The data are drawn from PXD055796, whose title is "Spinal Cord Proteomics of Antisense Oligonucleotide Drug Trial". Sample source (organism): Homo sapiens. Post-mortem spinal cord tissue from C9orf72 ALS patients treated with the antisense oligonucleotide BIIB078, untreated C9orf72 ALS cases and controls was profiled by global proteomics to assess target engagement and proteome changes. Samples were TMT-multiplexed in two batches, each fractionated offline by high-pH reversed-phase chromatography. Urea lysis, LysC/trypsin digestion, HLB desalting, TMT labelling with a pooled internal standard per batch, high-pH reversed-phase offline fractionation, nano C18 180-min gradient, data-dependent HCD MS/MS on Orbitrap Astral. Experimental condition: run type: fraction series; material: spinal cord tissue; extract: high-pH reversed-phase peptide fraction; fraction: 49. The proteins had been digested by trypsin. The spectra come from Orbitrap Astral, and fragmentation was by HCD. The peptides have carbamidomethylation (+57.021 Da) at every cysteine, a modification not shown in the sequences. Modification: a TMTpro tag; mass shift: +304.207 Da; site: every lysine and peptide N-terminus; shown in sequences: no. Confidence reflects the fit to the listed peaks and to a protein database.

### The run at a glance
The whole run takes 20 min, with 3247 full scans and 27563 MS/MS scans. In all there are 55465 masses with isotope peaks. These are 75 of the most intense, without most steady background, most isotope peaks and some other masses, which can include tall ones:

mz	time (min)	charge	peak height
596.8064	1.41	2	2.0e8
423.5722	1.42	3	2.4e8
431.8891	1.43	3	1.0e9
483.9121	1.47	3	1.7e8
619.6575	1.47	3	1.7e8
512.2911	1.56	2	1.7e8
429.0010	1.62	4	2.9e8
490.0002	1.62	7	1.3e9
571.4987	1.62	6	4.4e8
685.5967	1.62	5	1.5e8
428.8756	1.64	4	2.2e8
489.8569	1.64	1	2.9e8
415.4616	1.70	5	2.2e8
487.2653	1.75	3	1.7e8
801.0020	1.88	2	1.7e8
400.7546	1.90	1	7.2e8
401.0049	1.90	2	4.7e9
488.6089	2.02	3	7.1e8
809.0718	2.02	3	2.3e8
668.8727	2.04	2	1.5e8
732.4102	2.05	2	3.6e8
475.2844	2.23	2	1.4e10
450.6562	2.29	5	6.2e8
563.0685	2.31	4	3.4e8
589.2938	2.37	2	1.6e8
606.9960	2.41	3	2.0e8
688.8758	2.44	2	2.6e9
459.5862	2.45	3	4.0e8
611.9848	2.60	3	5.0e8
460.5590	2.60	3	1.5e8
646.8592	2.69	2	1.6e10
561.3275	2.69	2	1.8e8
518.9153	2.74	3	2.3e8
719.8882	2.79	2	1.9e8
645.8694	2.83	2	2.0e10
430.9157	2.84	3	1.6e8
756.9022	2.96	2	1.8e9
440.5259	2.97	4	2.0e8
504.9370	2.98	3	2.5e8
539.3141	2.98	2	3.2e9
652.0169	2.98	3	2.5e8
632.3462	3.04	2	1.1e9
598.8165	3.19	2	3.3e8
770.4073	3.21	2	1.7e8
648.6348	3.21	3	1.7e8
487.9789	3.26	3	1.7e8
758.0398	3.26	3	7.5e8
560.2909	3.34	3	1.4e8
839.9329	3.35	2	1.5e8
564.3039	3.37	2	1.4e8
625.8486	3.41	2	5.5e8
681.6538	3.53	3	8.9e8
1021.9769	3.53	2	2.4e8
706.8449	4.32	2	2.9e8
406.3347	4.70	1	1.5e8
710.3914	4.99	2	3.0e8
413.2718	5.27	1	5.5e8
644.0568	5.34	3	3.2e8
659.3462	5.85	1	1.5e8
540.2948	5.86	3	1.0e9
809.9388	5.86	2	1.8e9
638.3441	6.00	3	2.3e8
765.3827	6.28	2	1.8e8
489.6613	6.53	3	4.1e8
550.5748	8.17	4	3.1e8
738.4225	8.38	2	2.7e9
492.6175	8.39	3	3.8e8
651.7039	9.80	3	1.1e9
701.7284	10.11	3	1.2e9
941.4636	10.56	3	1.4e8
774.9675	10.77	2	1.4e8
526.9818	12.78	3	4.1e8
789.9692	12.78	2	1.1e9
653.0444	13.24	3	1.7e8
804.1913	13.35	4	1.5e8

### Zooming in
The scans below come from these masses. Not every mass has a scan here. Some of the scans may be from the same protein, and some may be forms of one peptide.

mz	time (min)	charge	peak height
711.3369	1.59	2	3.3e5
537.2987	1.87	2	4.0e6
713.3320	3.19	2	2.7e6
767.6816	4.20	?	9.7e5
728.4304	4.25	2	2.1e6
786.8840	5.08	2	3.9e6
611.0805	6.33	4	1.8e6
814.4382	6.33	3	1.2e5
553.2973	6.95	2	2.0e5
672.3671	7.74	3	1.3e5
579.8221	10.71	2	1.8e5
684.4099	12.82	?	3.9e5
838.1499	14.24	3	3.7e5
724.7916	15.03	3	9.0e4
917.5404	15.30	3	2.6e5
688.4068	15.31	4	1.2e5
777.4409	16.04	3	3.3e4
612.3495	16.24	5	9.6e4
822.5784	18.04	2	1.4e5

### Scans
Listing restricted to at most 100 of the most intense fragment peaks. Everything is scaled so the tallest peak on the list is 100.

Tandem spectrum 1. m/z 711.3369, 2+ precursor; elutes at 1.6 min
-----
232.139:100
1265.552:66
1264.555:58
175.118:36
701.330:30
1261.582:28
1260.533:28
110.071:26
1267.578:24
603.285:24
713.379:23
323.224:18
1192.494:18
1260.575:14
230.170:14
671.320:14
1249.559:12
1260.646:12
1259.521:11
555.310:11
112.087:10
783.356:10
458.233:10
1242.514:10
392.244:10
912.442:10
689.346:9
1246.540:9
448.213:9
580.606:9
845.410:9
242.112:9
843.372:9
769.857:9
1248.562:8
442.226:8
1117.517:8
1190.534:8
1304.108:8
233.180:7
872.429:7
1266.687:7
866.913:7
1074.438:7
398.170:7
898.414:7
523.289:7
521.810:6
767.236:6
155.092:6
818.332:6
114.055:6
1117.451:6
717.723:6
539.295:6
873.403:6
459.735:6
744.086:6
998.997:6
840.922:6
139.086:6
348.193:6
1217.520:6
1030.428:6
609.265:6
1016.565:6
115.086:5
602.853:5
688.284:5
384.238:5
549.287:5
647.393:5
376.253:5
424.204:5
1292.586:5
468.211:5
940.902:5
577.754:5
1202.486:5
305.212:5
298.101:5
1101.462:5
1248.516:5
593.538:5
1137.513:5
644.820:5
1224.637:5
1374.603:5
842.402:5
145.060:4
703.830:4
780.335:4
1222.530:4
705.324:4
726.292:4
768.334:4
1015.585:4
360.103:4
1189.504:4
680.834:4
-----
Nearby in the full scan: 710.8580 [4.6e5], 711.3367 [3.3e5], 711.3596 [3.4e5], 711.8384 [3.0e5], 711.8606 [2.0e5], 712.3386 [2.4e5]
Top hit: SYSACTTDGR
Confidence: 99%
Source protein: Matrix metalloproteinase-9 (MMP9, P14780)
Explained peaks: 112.087 -> R-NH3 immonium | 175.118 -> y1 | 232.139 -> y2 | 305.212 -> intact tag | 392.244 -> b1 | 448.213 -> y4 | 555.310 -> b2 | 713.379 -> b4 | 780.335 -> y7 | 845.410 -> a5 | 873.403 -> b5 | 1030.428 -> y9 | 1190.534 -> b8

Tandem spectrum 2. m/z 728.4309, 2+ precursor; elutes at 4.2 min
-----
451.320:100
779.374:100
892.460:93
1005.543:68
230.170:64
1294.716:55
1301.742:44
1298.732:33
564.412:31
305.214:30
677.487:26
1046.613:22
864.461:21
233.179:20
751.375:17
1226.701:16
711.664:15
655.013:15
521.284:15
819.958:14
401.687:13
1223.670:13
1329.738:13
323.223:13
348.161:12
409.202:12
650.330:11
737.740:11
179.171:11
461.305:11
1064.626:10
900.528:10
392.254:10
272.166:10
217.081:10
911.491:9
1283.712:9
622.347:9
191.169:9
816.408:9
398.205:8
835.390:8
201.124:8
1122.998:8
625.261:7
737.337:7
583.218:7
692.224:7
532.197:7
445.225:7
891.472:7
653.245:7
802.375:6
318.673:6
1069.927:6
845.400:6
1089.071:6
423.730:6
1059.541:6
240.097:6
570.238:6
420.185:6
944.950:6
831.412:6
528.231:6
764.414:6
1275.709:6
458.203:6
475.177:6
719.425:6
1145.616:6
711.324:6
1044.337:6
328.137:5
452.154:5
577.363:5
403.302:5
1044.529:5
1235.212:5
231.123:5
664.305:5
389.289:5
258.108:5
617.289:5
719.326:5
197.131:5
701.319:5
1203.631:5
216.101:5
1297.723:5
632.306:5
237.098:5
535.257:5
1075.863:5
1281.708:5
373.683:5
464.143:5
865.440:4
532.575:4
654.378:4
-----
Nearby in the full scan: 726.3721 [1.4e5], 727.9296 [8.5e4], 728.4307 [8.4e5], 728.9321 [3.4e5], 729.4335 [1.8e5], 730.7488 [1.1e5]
Top hit: SEEEIIK
Confidence: 98%
Source protein: Astrocytic phosphoprotein PEA-15 (PEA15, Q15121) (or a close relative)
Explained peaks: 305.214 -> intact tag | 451.320 -> y1 | 521.284 -> b2 | 564.412 -> y2 | 650.330 -> b3 | 677.487 -> y3 | 719.425 -> parent-H2O++ | 751.375 -> a4 | 779.374 -> b4 | 864.461 -> a5 | 892.460 -> b5 | 1005.543 -> b6 | 1046.613 -> y6-H2O | 1064.626 -> y6

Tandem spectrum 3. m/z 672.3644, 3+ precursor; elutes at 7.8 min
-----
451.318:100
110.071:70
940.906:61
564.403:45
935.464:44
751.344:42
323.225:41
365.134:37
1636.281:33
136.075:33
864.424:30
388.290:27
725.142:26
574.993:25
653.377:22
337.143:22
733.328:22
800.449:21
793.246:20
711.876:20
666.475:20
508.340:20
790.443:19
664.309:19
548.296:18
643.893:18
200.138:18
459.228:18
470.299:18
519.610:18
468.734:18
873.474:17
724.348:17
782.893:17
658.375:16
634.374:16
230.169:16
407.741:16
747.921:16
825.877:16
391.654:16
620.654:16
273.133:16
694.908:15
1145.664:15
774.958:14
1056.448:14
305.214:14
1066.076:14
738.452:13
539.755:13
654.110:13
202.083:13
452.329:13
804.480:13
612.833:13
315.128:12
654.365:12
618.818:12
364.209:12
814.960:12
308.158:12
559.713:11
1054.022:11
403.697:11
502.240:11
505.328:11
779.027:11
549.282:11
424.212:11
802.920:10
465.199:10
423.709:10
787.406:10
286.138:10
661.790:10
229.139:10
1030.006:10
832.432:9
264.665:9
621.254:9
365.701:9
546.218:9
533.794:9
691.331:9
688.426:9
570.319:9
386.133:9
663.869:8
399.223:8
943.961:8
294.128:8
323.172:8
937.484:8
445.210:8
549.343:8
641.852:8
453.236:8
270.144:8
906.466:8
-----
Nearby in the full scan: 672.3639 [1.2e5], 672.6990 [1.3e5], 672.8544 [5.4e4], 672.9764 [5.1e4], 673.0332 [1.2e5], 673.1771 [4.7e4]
Top hit: EDDSLANSSDLLK
Confidence: 99%
Source protein: Proenkephalin-A (PENK, P01210)
Explained peaks: 305.214 -> intact tag | 451.318 -> y1 | 549.282 -> b2 | 564.403 -> y2 | 664.309 -> b3 | 733.328 -> b4-H2O | 751.344 -> b4 | 864.424 -> b5 | 935.464 -> b6

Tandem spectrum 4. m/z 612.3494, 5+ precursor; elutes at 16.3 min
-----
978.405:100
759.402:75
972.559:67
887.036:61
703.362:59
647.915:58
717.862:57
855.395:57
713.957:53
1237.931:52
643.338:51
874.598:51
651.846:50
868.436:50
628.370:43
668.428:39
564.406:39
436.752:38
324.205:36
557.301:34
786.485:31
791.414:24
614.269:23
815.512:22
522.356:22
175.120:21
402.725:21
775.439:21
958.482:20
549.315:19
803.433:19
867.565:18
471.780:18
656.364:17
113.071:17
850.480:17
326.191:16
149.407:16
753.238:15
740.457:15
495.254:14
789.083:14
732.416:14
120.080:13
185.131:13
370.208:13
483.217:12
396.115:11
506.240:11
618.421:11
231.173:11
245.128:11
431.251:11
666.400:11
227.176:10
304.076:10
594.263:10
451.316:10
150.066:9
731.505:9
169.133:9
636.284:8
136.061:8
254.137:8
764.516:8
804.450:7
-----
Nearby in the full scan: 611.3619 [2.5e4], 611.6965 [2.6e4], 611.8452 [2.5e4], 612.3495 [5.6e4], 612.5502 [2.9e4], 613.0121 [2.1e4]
Top hit: DHVFPVNDGFQALQGIIHSILK picked at isotope +1
Confidence: 60%
Could also be: something else (confidence 40%)
Source protein: Anthrax toxin receptor 1 (ANTXR1, Q9H6X2), if the peptide is right
Explained peaks: 120.080 -> F immonium | 370.208 -> internal-ALQG | 451.316 -> y1 | 483.217 -> internal-PVNDG | 557.301 -> b2 | 564.406 -> y2 | 628.370 -> a3 | 647.915 -> y9-H2O++ | 656.364 -> b3 | 740.457 -> y11-NH3++ | 764.516 -> y4 | 775.439 -> a4 | 803.433 -> b4 | 972.559 -> y15++

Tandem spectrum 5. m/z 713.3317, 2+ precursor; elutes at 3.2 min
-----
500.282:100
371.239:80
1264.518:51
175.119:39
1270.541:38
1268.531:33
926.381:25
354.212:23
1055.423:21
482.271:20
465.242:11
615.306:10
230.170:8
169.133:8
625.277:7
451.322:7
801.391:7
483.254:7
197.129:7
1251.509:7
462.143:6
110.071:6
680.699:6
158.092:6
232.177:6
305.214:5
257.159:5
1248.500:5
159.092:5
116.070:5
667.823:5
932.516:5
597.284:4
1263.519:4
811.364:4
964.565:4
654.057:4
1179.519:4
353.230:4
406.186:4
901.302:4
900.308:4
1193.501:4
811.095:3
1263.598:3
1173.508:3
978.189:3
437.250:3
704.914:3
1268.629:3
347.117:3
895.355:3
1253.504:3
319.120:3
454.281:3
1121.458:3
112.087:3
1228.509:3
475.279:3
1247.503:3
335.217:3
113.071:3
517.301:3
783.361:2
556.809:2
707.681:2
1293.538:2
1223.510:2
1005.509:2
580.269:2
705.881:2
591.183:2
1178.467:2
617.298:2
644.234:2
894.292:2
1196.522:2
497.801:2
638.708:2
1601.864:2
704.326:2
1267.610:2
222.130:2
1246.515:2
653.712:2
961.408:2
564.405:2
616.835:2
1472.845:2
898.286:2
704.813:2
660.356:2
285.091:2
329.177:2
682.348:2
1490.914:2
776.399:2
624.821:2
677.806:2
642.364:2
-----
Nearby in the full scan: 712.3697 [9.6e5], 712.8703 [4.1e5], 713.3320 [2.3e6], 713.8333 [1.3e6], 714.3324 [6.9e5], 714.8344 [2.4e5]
Top hit: CCWDEPVR
Confidence: 99%
Source protein: Acyl-coenzyme A thioesterase 1 (ACOT1, Q86TX2) (or a close relative)
Explained peaks: 112.087 -> R-NH3 immonium | 158.092 -> y1-NH3 | 159.092 -> W immonium | 169.133 -> internal-PV-CO | 175.119 -> y1 | 197.129 -> internal-PV | 257.159 -> y2-NH3 | 305.214 -> intact tag | 319.120 -> internal-CW-CO | 347.117 -> internal-CW | 353.230 -> y3-H2O | 354.212 -> y3-NH3 | 371.239 -> y3 | 437.250 -> a1 | 462.143 -> internal-CWD | 465.242 -> b1 | 482.271 -> y4-H2O | 483.254 -> y4-NH3 | 500.282 -> y4 | 591.183 -> internal-CWDE | 597.284 -> a2 | 615.306 -> y5 | 625.277 -> b2 | 704.326 -> parent-H2O++ | 704.813 -> parent-NH3++ | 783.361 -> a3 | 801.391 -> y6 | 811.364 -> b3 | 926.381 -> b4 | 961.408 -> y7 | 1055.423 -> b5

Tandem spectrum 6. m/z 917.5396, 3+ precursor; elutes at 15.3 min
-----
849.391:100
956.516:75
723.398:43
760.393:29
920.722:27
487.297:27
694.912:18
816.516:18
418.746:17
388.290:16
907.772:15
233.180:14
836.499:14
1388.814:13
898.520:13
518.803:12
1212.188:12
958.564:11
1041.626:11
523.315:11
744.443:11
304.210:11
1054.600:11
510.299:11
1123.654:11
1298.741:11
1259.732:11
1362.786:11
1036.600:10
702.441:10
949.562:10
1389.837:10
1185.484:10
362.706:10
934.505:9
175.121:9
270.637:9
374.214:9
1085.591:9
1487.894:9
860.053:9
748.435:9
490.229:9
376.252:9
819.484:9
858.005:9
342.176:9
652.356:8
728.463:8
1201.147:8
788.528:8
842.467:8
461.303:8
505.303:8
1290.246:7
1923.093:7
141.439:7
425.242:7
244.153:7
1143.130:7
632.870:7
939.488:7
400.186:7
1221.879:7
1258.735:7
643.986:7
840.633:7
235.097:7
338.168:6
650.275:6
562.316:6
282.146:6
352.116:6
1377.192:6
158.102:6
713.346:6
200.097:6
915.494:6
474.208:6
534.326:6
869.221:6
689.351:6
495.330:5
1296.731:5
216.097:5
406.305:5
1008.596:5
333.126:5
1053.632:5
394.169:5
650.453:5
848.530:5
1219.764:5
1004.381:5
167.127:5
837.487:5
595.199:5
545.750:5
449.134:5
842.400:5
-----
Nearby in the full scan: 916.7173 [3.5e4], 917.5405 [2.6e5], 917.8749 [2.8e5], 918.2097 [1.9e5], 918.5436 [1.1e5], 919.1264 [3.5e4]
Top hit: AFEALLSNIVKPVASDIQAR
Confidence: 99%
Source protein: Fibronectin type-III domain-containing protein 3A (FNDC3A, Q9Y2H6)
Explained peaks: 175.121 -> y1 | 244.153 -> y4++ | 374.214 -> y3 | 376.252 -> b1 | 487.297 -> y4 | 495.330 -> a2 | 505.303 -> b2-H2O | 523.315 -> b2 | 652.356 -> b3 | 689.351 -> y6 | 694.912 -> y10++ | 723.398 -> b4 | 744.443 -> y11++ | 760.393 -> y7 | 836.499 -> b5 | 858.005 -> y13++ | 939.488 -> y9-NH3 | 949.562 -> b6 | 956.516 -> y9 | 1008.596 -> a7 | 1036.600 -> b7 | 1041.626 -> y17-NH3++ | 1123.654 -> b16-H2O++ | 1362.786 -> b10 | 1388.814 -> y10 | 1487.894 -> y11

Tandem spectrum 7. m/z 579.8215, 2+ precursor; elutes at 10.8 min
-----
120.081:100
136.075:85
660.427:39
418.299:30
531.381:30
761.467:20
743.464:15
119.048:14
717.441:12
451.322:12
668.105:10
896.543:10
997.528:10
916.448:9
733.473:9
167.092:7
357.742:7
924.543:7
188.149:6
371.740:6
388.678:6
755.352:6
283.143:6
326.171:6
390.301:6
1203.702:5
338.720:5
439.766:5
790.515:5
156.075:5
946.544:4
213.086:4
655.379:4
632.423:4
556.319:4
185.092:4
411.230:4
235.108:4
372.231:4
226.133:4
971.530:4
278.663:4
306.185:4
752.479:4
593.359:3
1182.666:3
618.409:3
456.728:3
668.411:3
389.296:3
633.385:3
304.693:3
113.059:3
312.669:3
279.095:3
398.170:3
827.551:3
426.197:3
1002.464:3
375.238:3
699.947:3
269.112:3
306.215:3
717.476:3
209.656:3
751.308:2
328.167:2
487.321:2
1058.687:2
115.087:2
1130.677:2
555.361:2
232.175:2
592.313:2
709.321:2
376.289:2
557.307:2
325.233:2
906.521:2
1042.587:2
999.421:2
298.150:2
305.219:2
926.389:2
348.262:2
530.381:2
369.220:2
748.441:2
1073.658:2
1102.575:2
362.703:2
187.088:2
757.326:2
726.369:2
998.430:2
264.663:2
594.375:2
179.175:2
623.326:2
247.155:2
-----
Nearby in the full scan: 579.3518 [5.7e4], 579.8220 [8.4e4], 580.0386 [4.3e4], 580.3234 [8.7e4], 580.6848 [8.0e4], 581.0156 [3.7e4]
Top hit: unassigned

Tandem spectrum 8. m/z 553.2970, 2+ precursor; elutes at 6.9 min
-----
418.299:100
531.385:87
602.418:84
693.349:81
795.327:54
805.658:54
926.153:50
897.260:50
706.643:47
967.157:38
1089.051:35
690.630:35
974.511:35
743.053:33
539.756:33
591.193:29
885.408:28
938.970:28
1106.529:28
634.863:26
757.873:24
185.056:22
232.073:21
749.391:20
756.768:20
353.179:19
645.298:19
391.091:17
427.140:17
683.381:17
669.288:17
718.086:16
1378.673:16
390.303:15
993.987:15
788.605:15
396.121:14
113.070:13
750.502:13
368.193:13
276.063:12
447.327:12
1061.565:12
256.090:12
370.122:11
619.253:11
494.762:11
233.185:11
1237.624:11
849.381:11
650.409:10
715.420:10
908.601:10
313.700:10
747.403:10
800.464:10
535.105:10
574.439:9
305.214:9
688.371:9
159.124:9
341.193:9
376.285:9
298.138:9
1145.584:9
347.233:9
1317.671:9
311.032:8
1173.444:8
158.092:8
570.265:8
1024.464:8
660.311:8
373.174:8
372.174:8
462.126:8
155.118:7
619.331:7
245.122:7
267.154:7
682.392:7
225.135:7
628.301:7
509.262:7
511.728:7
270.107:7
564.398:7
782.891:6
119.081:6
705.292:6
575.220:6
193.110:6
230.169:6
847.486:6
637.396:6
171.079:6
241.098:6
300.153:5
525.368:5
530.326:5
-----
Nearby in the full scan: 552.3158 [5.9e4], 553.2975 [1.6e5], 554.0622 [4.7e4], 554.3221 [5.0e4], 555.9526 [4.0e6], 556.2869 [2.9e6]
Top hit: unassigned

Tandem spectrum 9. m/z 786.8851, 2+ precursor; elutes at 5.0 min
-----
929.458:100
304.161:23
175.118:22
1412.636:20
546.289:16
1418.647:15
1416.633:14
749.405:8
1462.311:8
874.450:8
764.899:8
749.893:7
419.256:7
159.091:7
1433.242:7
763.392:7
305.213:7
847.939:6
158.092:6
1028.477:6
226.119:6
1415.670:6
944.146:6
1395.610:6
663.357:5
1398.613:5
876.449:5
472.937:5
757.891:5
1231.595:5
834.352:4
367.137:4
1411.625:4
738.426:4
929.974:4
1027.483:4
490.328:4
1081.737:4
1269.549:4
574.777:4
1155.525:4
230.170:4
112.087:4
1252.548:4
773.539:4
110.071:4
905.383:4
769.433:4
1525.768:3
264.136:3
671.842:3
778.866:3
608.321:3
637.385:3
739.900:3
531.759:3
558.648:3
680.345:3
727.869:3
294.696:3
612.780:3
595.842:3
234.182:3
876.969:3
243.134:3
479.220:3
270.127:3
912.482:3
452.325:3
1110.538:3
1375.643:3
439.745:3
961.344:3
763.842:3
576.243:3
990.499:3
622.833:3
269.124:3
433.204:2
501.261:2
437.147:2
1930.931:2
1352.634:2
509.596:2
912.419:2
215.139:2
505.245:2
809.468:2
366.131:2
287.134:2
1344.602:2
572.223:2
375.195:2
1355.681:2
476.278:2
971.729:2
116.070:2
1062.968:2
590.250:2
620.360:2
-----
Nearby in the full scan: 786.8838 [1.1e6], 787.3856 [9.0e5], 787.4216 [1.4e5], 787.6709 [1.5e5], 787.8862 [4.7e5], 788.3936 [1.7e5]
Top hit: NGWSYDIEER
Confidence: 99%
Source protein: NADH dehydrogenase [ubiquinone] iron-sulfur protein 4, mitochondrial (NDUFS4, O43181)
Explained peaks: 112.087 -> R-NH3 immonium | 158.092 -> y1-NH3 | 159.091 -> W immonium | 175.118 -> y1 | 287.134 -> y2-NH3 | 304.161 -> y2 | 305.213 -> intact tag | 419.256 -> b1 | 433.204 -> y3 | 476.278 -> b2 | 546.289 -> y4 | 1027.483 -> b6

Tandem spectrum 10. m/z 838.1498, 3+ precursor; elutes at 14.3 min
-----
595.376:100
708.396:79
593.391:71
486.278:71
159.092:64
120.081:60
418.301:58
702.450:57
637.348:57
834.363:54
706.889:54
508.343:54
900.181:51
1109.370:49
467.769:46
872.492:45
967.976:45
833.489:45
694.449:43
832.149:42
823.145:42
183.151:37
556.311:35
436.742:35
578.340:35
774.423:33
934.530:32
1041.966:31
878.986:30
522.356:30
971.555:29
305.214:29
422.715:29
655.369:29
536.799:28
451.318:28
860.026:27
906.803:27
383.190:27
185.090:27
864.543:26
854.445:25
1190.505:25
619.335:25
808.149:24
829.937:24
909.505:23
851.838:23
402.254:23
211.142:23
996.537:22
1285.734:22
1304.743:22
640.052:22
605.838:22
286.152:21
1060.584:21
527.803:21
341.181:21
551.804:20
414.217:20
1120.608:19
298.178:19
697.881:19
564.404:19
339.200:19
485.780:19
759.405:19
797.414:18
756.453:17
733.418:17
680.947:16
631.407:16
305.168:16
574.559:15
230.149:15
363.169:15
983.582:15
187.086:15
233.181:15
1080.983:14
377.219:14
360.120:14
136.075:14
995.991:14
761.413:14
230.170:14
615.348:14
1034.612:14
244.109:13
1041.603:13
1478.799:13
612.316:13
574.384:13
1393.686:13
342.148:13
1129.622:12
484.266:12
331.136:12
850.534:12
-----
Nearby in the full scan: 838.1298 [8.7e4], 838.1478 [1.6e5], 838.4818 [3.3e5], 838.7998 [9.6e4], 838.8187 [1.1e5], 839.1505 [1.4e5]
Top hit: GFSYLVTGVTTVGVAYAAK
Confidence: 90%
Source protein: Cytochrome b-c1 complex subunit Rieske, mitochondrial (UQCRFS1, P47985) (or a close relative)
Explained peaks: 120.081 -> F immonium | 136.075 -> Y immonium | 305.214 -> intact tag | 451.318 -> y1 | 522.356 -> y2 | 593.391 -> y3 | 756.453 -> y4 | 759.405 -> b4 | 832.149 -> parent-H2O+++ | 872.492 -> b5 | 971.555 -> b6 | 983.582 -> y7 | 1129.622 -> b8

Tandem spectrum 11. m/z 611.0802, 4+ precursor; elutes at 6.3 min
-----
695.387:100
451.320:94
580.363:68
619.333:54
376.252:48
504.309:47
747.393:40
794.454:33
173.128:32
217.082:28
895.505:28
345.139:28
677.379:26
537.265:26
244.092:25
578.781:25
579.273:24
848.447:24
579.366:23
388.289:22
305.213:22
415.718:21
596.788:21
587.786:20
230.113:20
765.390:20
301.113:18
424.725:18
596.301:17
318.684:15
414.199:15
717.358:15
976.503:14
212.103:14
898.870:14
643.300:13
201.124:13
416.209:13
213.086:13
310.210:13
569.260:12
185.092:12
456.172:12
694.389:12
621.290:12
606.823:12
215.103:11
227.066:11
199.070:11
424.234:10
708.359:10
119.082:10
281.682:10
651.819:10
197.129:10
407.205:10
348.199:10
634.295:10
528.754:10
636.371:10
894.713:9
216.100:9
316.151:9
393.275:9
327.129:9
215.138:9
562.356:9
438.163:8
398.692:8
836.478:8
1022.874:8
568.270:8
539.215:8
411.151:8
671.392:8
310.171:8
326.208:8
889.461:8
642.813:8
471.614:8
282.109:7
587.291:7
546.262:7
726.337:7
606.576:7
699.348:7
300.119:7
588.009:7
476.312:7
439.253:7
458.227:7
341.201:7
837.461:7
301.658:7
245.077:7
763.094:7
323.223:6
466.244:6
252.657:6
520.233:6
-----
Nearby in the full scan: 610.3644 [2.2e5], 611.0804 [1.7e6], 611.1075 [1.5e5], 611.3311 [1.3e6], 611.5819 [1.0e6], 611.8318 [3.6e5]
Top hit: AQDQTQDTQLITVDEK
Confidence: 99%
Source protein: NADH dehydrogenase [ubiquinone] iron-sulfur protein 4, mitochondrial (NDUFS4, O43181)
Explained peaks: 281.682 -> y2-H2O++ | 305.213 -> intact tag | 316.151 -> internal-TVD | 327.129 -> internal-DQT-H2O | 345.139 -> internal-DQT | 348.199 -> y3++ | 376.252 -> b1 | 439.253 -> y5-H2O++ | 451.320 -> y1 | 458.227 -> internal-DTQL | 476.312 -> a2 | 504.309 -> b2 | 562.356 -> y2-H2O | 580.363 -> y2 | 606.576 -> parent-H2O++++ | 606.823 -> parent-NH3++++ | 619.333 -> b3 | 677.379 -> y3-H2O | 695.387 -> y3 | 747.393 -> b4 | 794.454 -> y4 | 848.447 -> b5 | 895.505 -> y5 | 976.503 -> b6

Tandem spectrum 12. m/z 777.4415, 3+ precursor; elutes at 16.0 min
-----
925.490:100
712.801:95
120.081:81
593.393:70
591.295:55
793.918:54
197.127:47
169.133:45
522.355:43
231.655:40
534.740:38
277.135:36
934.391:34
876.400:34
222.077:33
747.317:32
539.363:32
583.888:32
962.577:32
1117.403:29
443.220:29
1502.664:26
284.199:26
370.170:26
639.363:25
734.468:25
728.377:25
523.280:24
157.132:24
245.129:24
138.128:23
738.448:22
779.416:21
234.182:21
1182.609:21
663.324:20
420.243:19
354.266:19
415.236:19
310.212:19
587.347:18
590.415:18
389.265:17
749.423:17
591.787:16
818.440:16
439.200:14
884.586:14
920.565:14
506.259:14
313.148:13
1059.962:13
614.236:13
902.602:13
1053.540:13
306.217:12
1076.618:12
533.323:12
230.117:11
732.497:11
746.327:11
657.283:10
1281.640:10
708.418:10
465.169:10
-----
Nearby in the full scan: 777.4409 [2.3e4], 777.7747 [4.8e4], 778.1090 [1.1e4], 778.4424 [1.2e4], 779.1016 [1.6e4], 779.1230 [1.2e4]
Top hit: YFYFQEVFPVLAAK
Confidence: 90%
Source protein: Isoform 2 of Programmed cell death 6-interacting protein (PDCD6IP, Q8WUM4-2)
Explained peaks: 120.081 -> F immonium | 522.355 -> y2 | 587.347 -> a2 | 593.393 -> y3 | 902.602 -> y6 | 925.490 -> b4 | 1053.540 -> b5 | 1281.640 -> b7

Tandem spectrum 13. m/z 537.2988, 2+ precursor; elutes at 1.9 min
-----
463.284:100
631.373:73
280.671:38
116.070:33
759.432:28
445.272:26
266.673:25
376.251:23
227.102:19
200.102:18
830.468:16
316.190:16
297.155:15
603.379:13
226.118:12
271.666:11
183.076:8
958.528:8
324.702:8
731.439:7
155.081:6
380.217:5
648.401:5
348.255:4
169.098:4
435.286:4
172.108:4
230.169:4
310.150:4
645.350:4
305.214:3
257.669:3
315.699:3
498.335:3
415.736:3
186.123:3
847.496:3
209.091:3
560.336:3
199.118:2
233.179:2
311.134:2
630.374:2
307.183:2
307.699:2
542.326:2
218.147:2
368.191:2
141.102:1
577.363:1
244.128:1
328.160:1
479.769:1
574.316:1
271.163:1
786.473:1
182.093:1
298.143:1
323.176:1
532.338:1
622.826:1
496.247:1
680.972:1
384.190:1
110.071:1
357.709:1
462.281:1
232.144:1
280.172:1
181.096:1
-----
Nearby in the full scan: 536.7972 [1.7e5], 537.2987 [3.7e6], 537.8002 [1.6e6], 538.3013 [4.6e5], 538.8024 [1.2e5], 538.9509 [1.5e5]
Top hit: ASPAQAQP
Confidence: 99%
Source protein: Isoform IB of Synapsin-1 (SYN1, P17600-2)
Explained peaks: 116.070 -> y1 | 141.102 -> internal-PA-CO | 169.098 -> internal-PA | 172.108 -> internal-AQ-CO | 200.102 -> internal-AQ | 226.118 -> y2-H2O | 227.102 -> y2-NH3 | 244.128 -> y2 | 297.155 -> y3-H2O | 298.143 -> y3-NH3 | 305.214 -> intact tag | 328.160 -> internal-QAQ | 348.255 -> a1 | 368.191 -> internal-PAQA | 376.251 -> b1 | 384.190 -> internal-SPAQ | 435.286 -> a2 | 445.272 -> b2-H2O | 463.284 -> b2 | 496.247 -> internal-PAQAQ | 532.338 -> a3 | 542.326 -> b3-H2O | 560.336 -> b3 | 603.379 -> a4 | 631.373 -> b4 | 731.439 -> a5 | 759.432 -> b5 | 830.468 -> b6 | 958.528 -> b7

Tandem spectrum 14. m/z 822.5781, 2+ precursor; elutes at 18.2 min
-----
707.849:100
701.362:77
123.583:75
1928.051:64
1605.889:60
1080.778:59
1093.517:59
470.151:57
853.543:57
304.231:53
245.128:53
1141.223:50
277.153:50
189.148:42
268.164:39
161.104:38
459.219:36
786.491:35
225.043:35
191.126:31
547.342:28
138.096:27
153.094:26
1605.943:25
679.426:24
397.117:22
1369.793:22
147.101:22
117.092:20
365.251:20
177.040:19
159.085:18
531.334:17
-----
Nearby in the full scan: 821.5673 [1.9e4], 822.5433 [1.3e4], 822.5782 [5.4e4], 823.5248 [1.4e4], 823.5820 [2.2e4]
Top hit: no reliable match

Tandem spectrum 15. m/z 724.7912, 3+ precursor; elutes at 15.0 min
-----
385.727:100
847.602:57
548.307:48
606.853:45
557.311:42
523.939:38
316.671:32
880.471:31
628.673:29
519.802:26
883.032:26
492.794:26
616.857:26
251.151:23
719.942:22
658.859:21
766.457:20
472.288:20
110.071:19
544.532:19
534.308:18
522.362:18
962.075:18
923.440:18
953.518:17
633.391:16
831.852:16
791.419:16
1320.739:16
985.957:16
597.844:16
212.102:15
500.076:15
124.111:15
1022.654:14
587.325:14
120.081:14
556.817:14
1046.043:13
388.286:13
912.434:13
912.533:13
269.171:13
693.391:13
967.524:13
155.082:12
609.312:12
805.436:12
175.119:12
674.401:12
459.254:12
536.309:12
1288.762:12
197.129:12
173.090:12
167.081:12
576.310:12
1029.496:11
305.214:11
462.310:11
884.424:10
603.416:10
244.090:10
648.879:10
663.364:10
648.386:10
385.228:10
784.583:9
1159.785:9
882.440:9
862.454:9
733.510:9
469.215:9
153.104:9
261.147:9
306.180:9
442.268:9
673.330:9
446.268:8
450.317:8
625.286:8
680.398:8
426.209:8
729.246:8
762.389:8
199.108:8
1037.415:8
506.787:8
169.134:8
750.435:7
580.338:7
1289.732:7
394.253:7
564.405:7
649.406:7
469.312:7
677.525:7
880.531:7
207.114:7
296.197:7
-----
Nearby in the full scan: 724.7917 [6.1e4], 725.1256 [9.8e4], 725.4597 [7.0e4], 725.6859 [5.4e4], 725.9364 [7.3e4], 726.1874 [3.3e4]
Top hit: ALSGHLETVILGLLK
Confidence: 98%
Source protein: Annexin A2 (ANXA2, P07355) (or a close relative)
Explained peaks: 110.071 -> H immonium | 305.214 -> intact tag | 385.727 -> b5++ | 442.268 -> b6++ | 506.787 -> b7++ | 548.307 -> b8-H2O++ | 557.311 -> b8++ | 564.405 -> y2 | 597.844 -> b9-H2O++ | 606.853 -> b9++ | 633.391 -> b4 | 719.942 -> b11++ | 847.602 -> y5

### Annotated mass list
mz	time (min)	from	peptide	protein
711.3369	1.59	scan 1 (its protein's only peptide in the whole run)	SYSACTTDGR	MMP9 (rests on one peptide)
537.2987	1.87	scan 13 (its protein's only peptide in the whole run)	ASPAQAQP	SYN1 (rests on one peptide)
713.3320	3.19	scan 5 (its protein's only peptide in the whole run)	CCWDEPVR	ACOT1 (or a close relative) (rests on one peptide)
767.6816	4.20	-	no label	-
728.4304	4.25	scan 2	SEEEIIK	PEA15 (or a close relative)
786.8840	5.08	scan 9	NGWSYDIEER	NDUFS4
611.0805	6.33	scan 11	AQDQTQDTQLITVDEK	NDUFS4
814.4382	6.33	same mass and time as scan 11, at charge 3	AQDQTQDTQLITVDEK	NDUFS4
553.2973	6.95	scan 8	no label	-
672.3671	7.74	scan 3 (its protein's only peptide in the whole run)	EDDSLANSSDLLK	PENK (rests on one peptide)
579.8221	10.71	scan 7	no label	-
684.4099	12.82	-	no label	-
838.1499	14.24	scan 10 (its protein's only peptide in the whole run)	GFSYLVTGVTTVGVAYAAK	UQCRFS1 (or a close relative) (rests on one peptide)
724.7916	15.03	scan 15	ALSGHLETVILGLLK	ANXA2 (or a close relative)
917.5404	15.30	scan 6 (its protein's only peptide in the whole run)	AFEALLSNIVKPVASDIQAR	FNDC3A (rests on one peptide)
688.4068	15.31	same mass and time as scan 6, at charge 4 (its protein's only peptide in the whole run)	AFEALLSNIVKPVASDIQAR	FNDC3A (rests on one peptide)
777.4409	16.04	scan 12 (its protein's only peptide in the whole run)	YFYFQEVFPVLAAK	PDCD6IP (rests on one peptide)
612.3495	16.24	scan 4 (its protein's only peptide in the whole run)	DHVFPVNDGFQALQGIIHSILK picked at isotope +1 (uncertain)	ANTXR1, if the peptide is right (rests on one peptide)
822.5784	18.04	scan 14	no label	-

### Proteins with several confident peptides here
- Scans 9 and 11: 2 peptides of NADH dehydrogenase [ubiquinone] iron-sulfur protein 4, mitochondrial (NDUFS4, O43181). These scans cover residues 43-58 and 141-150 of its 175 residues.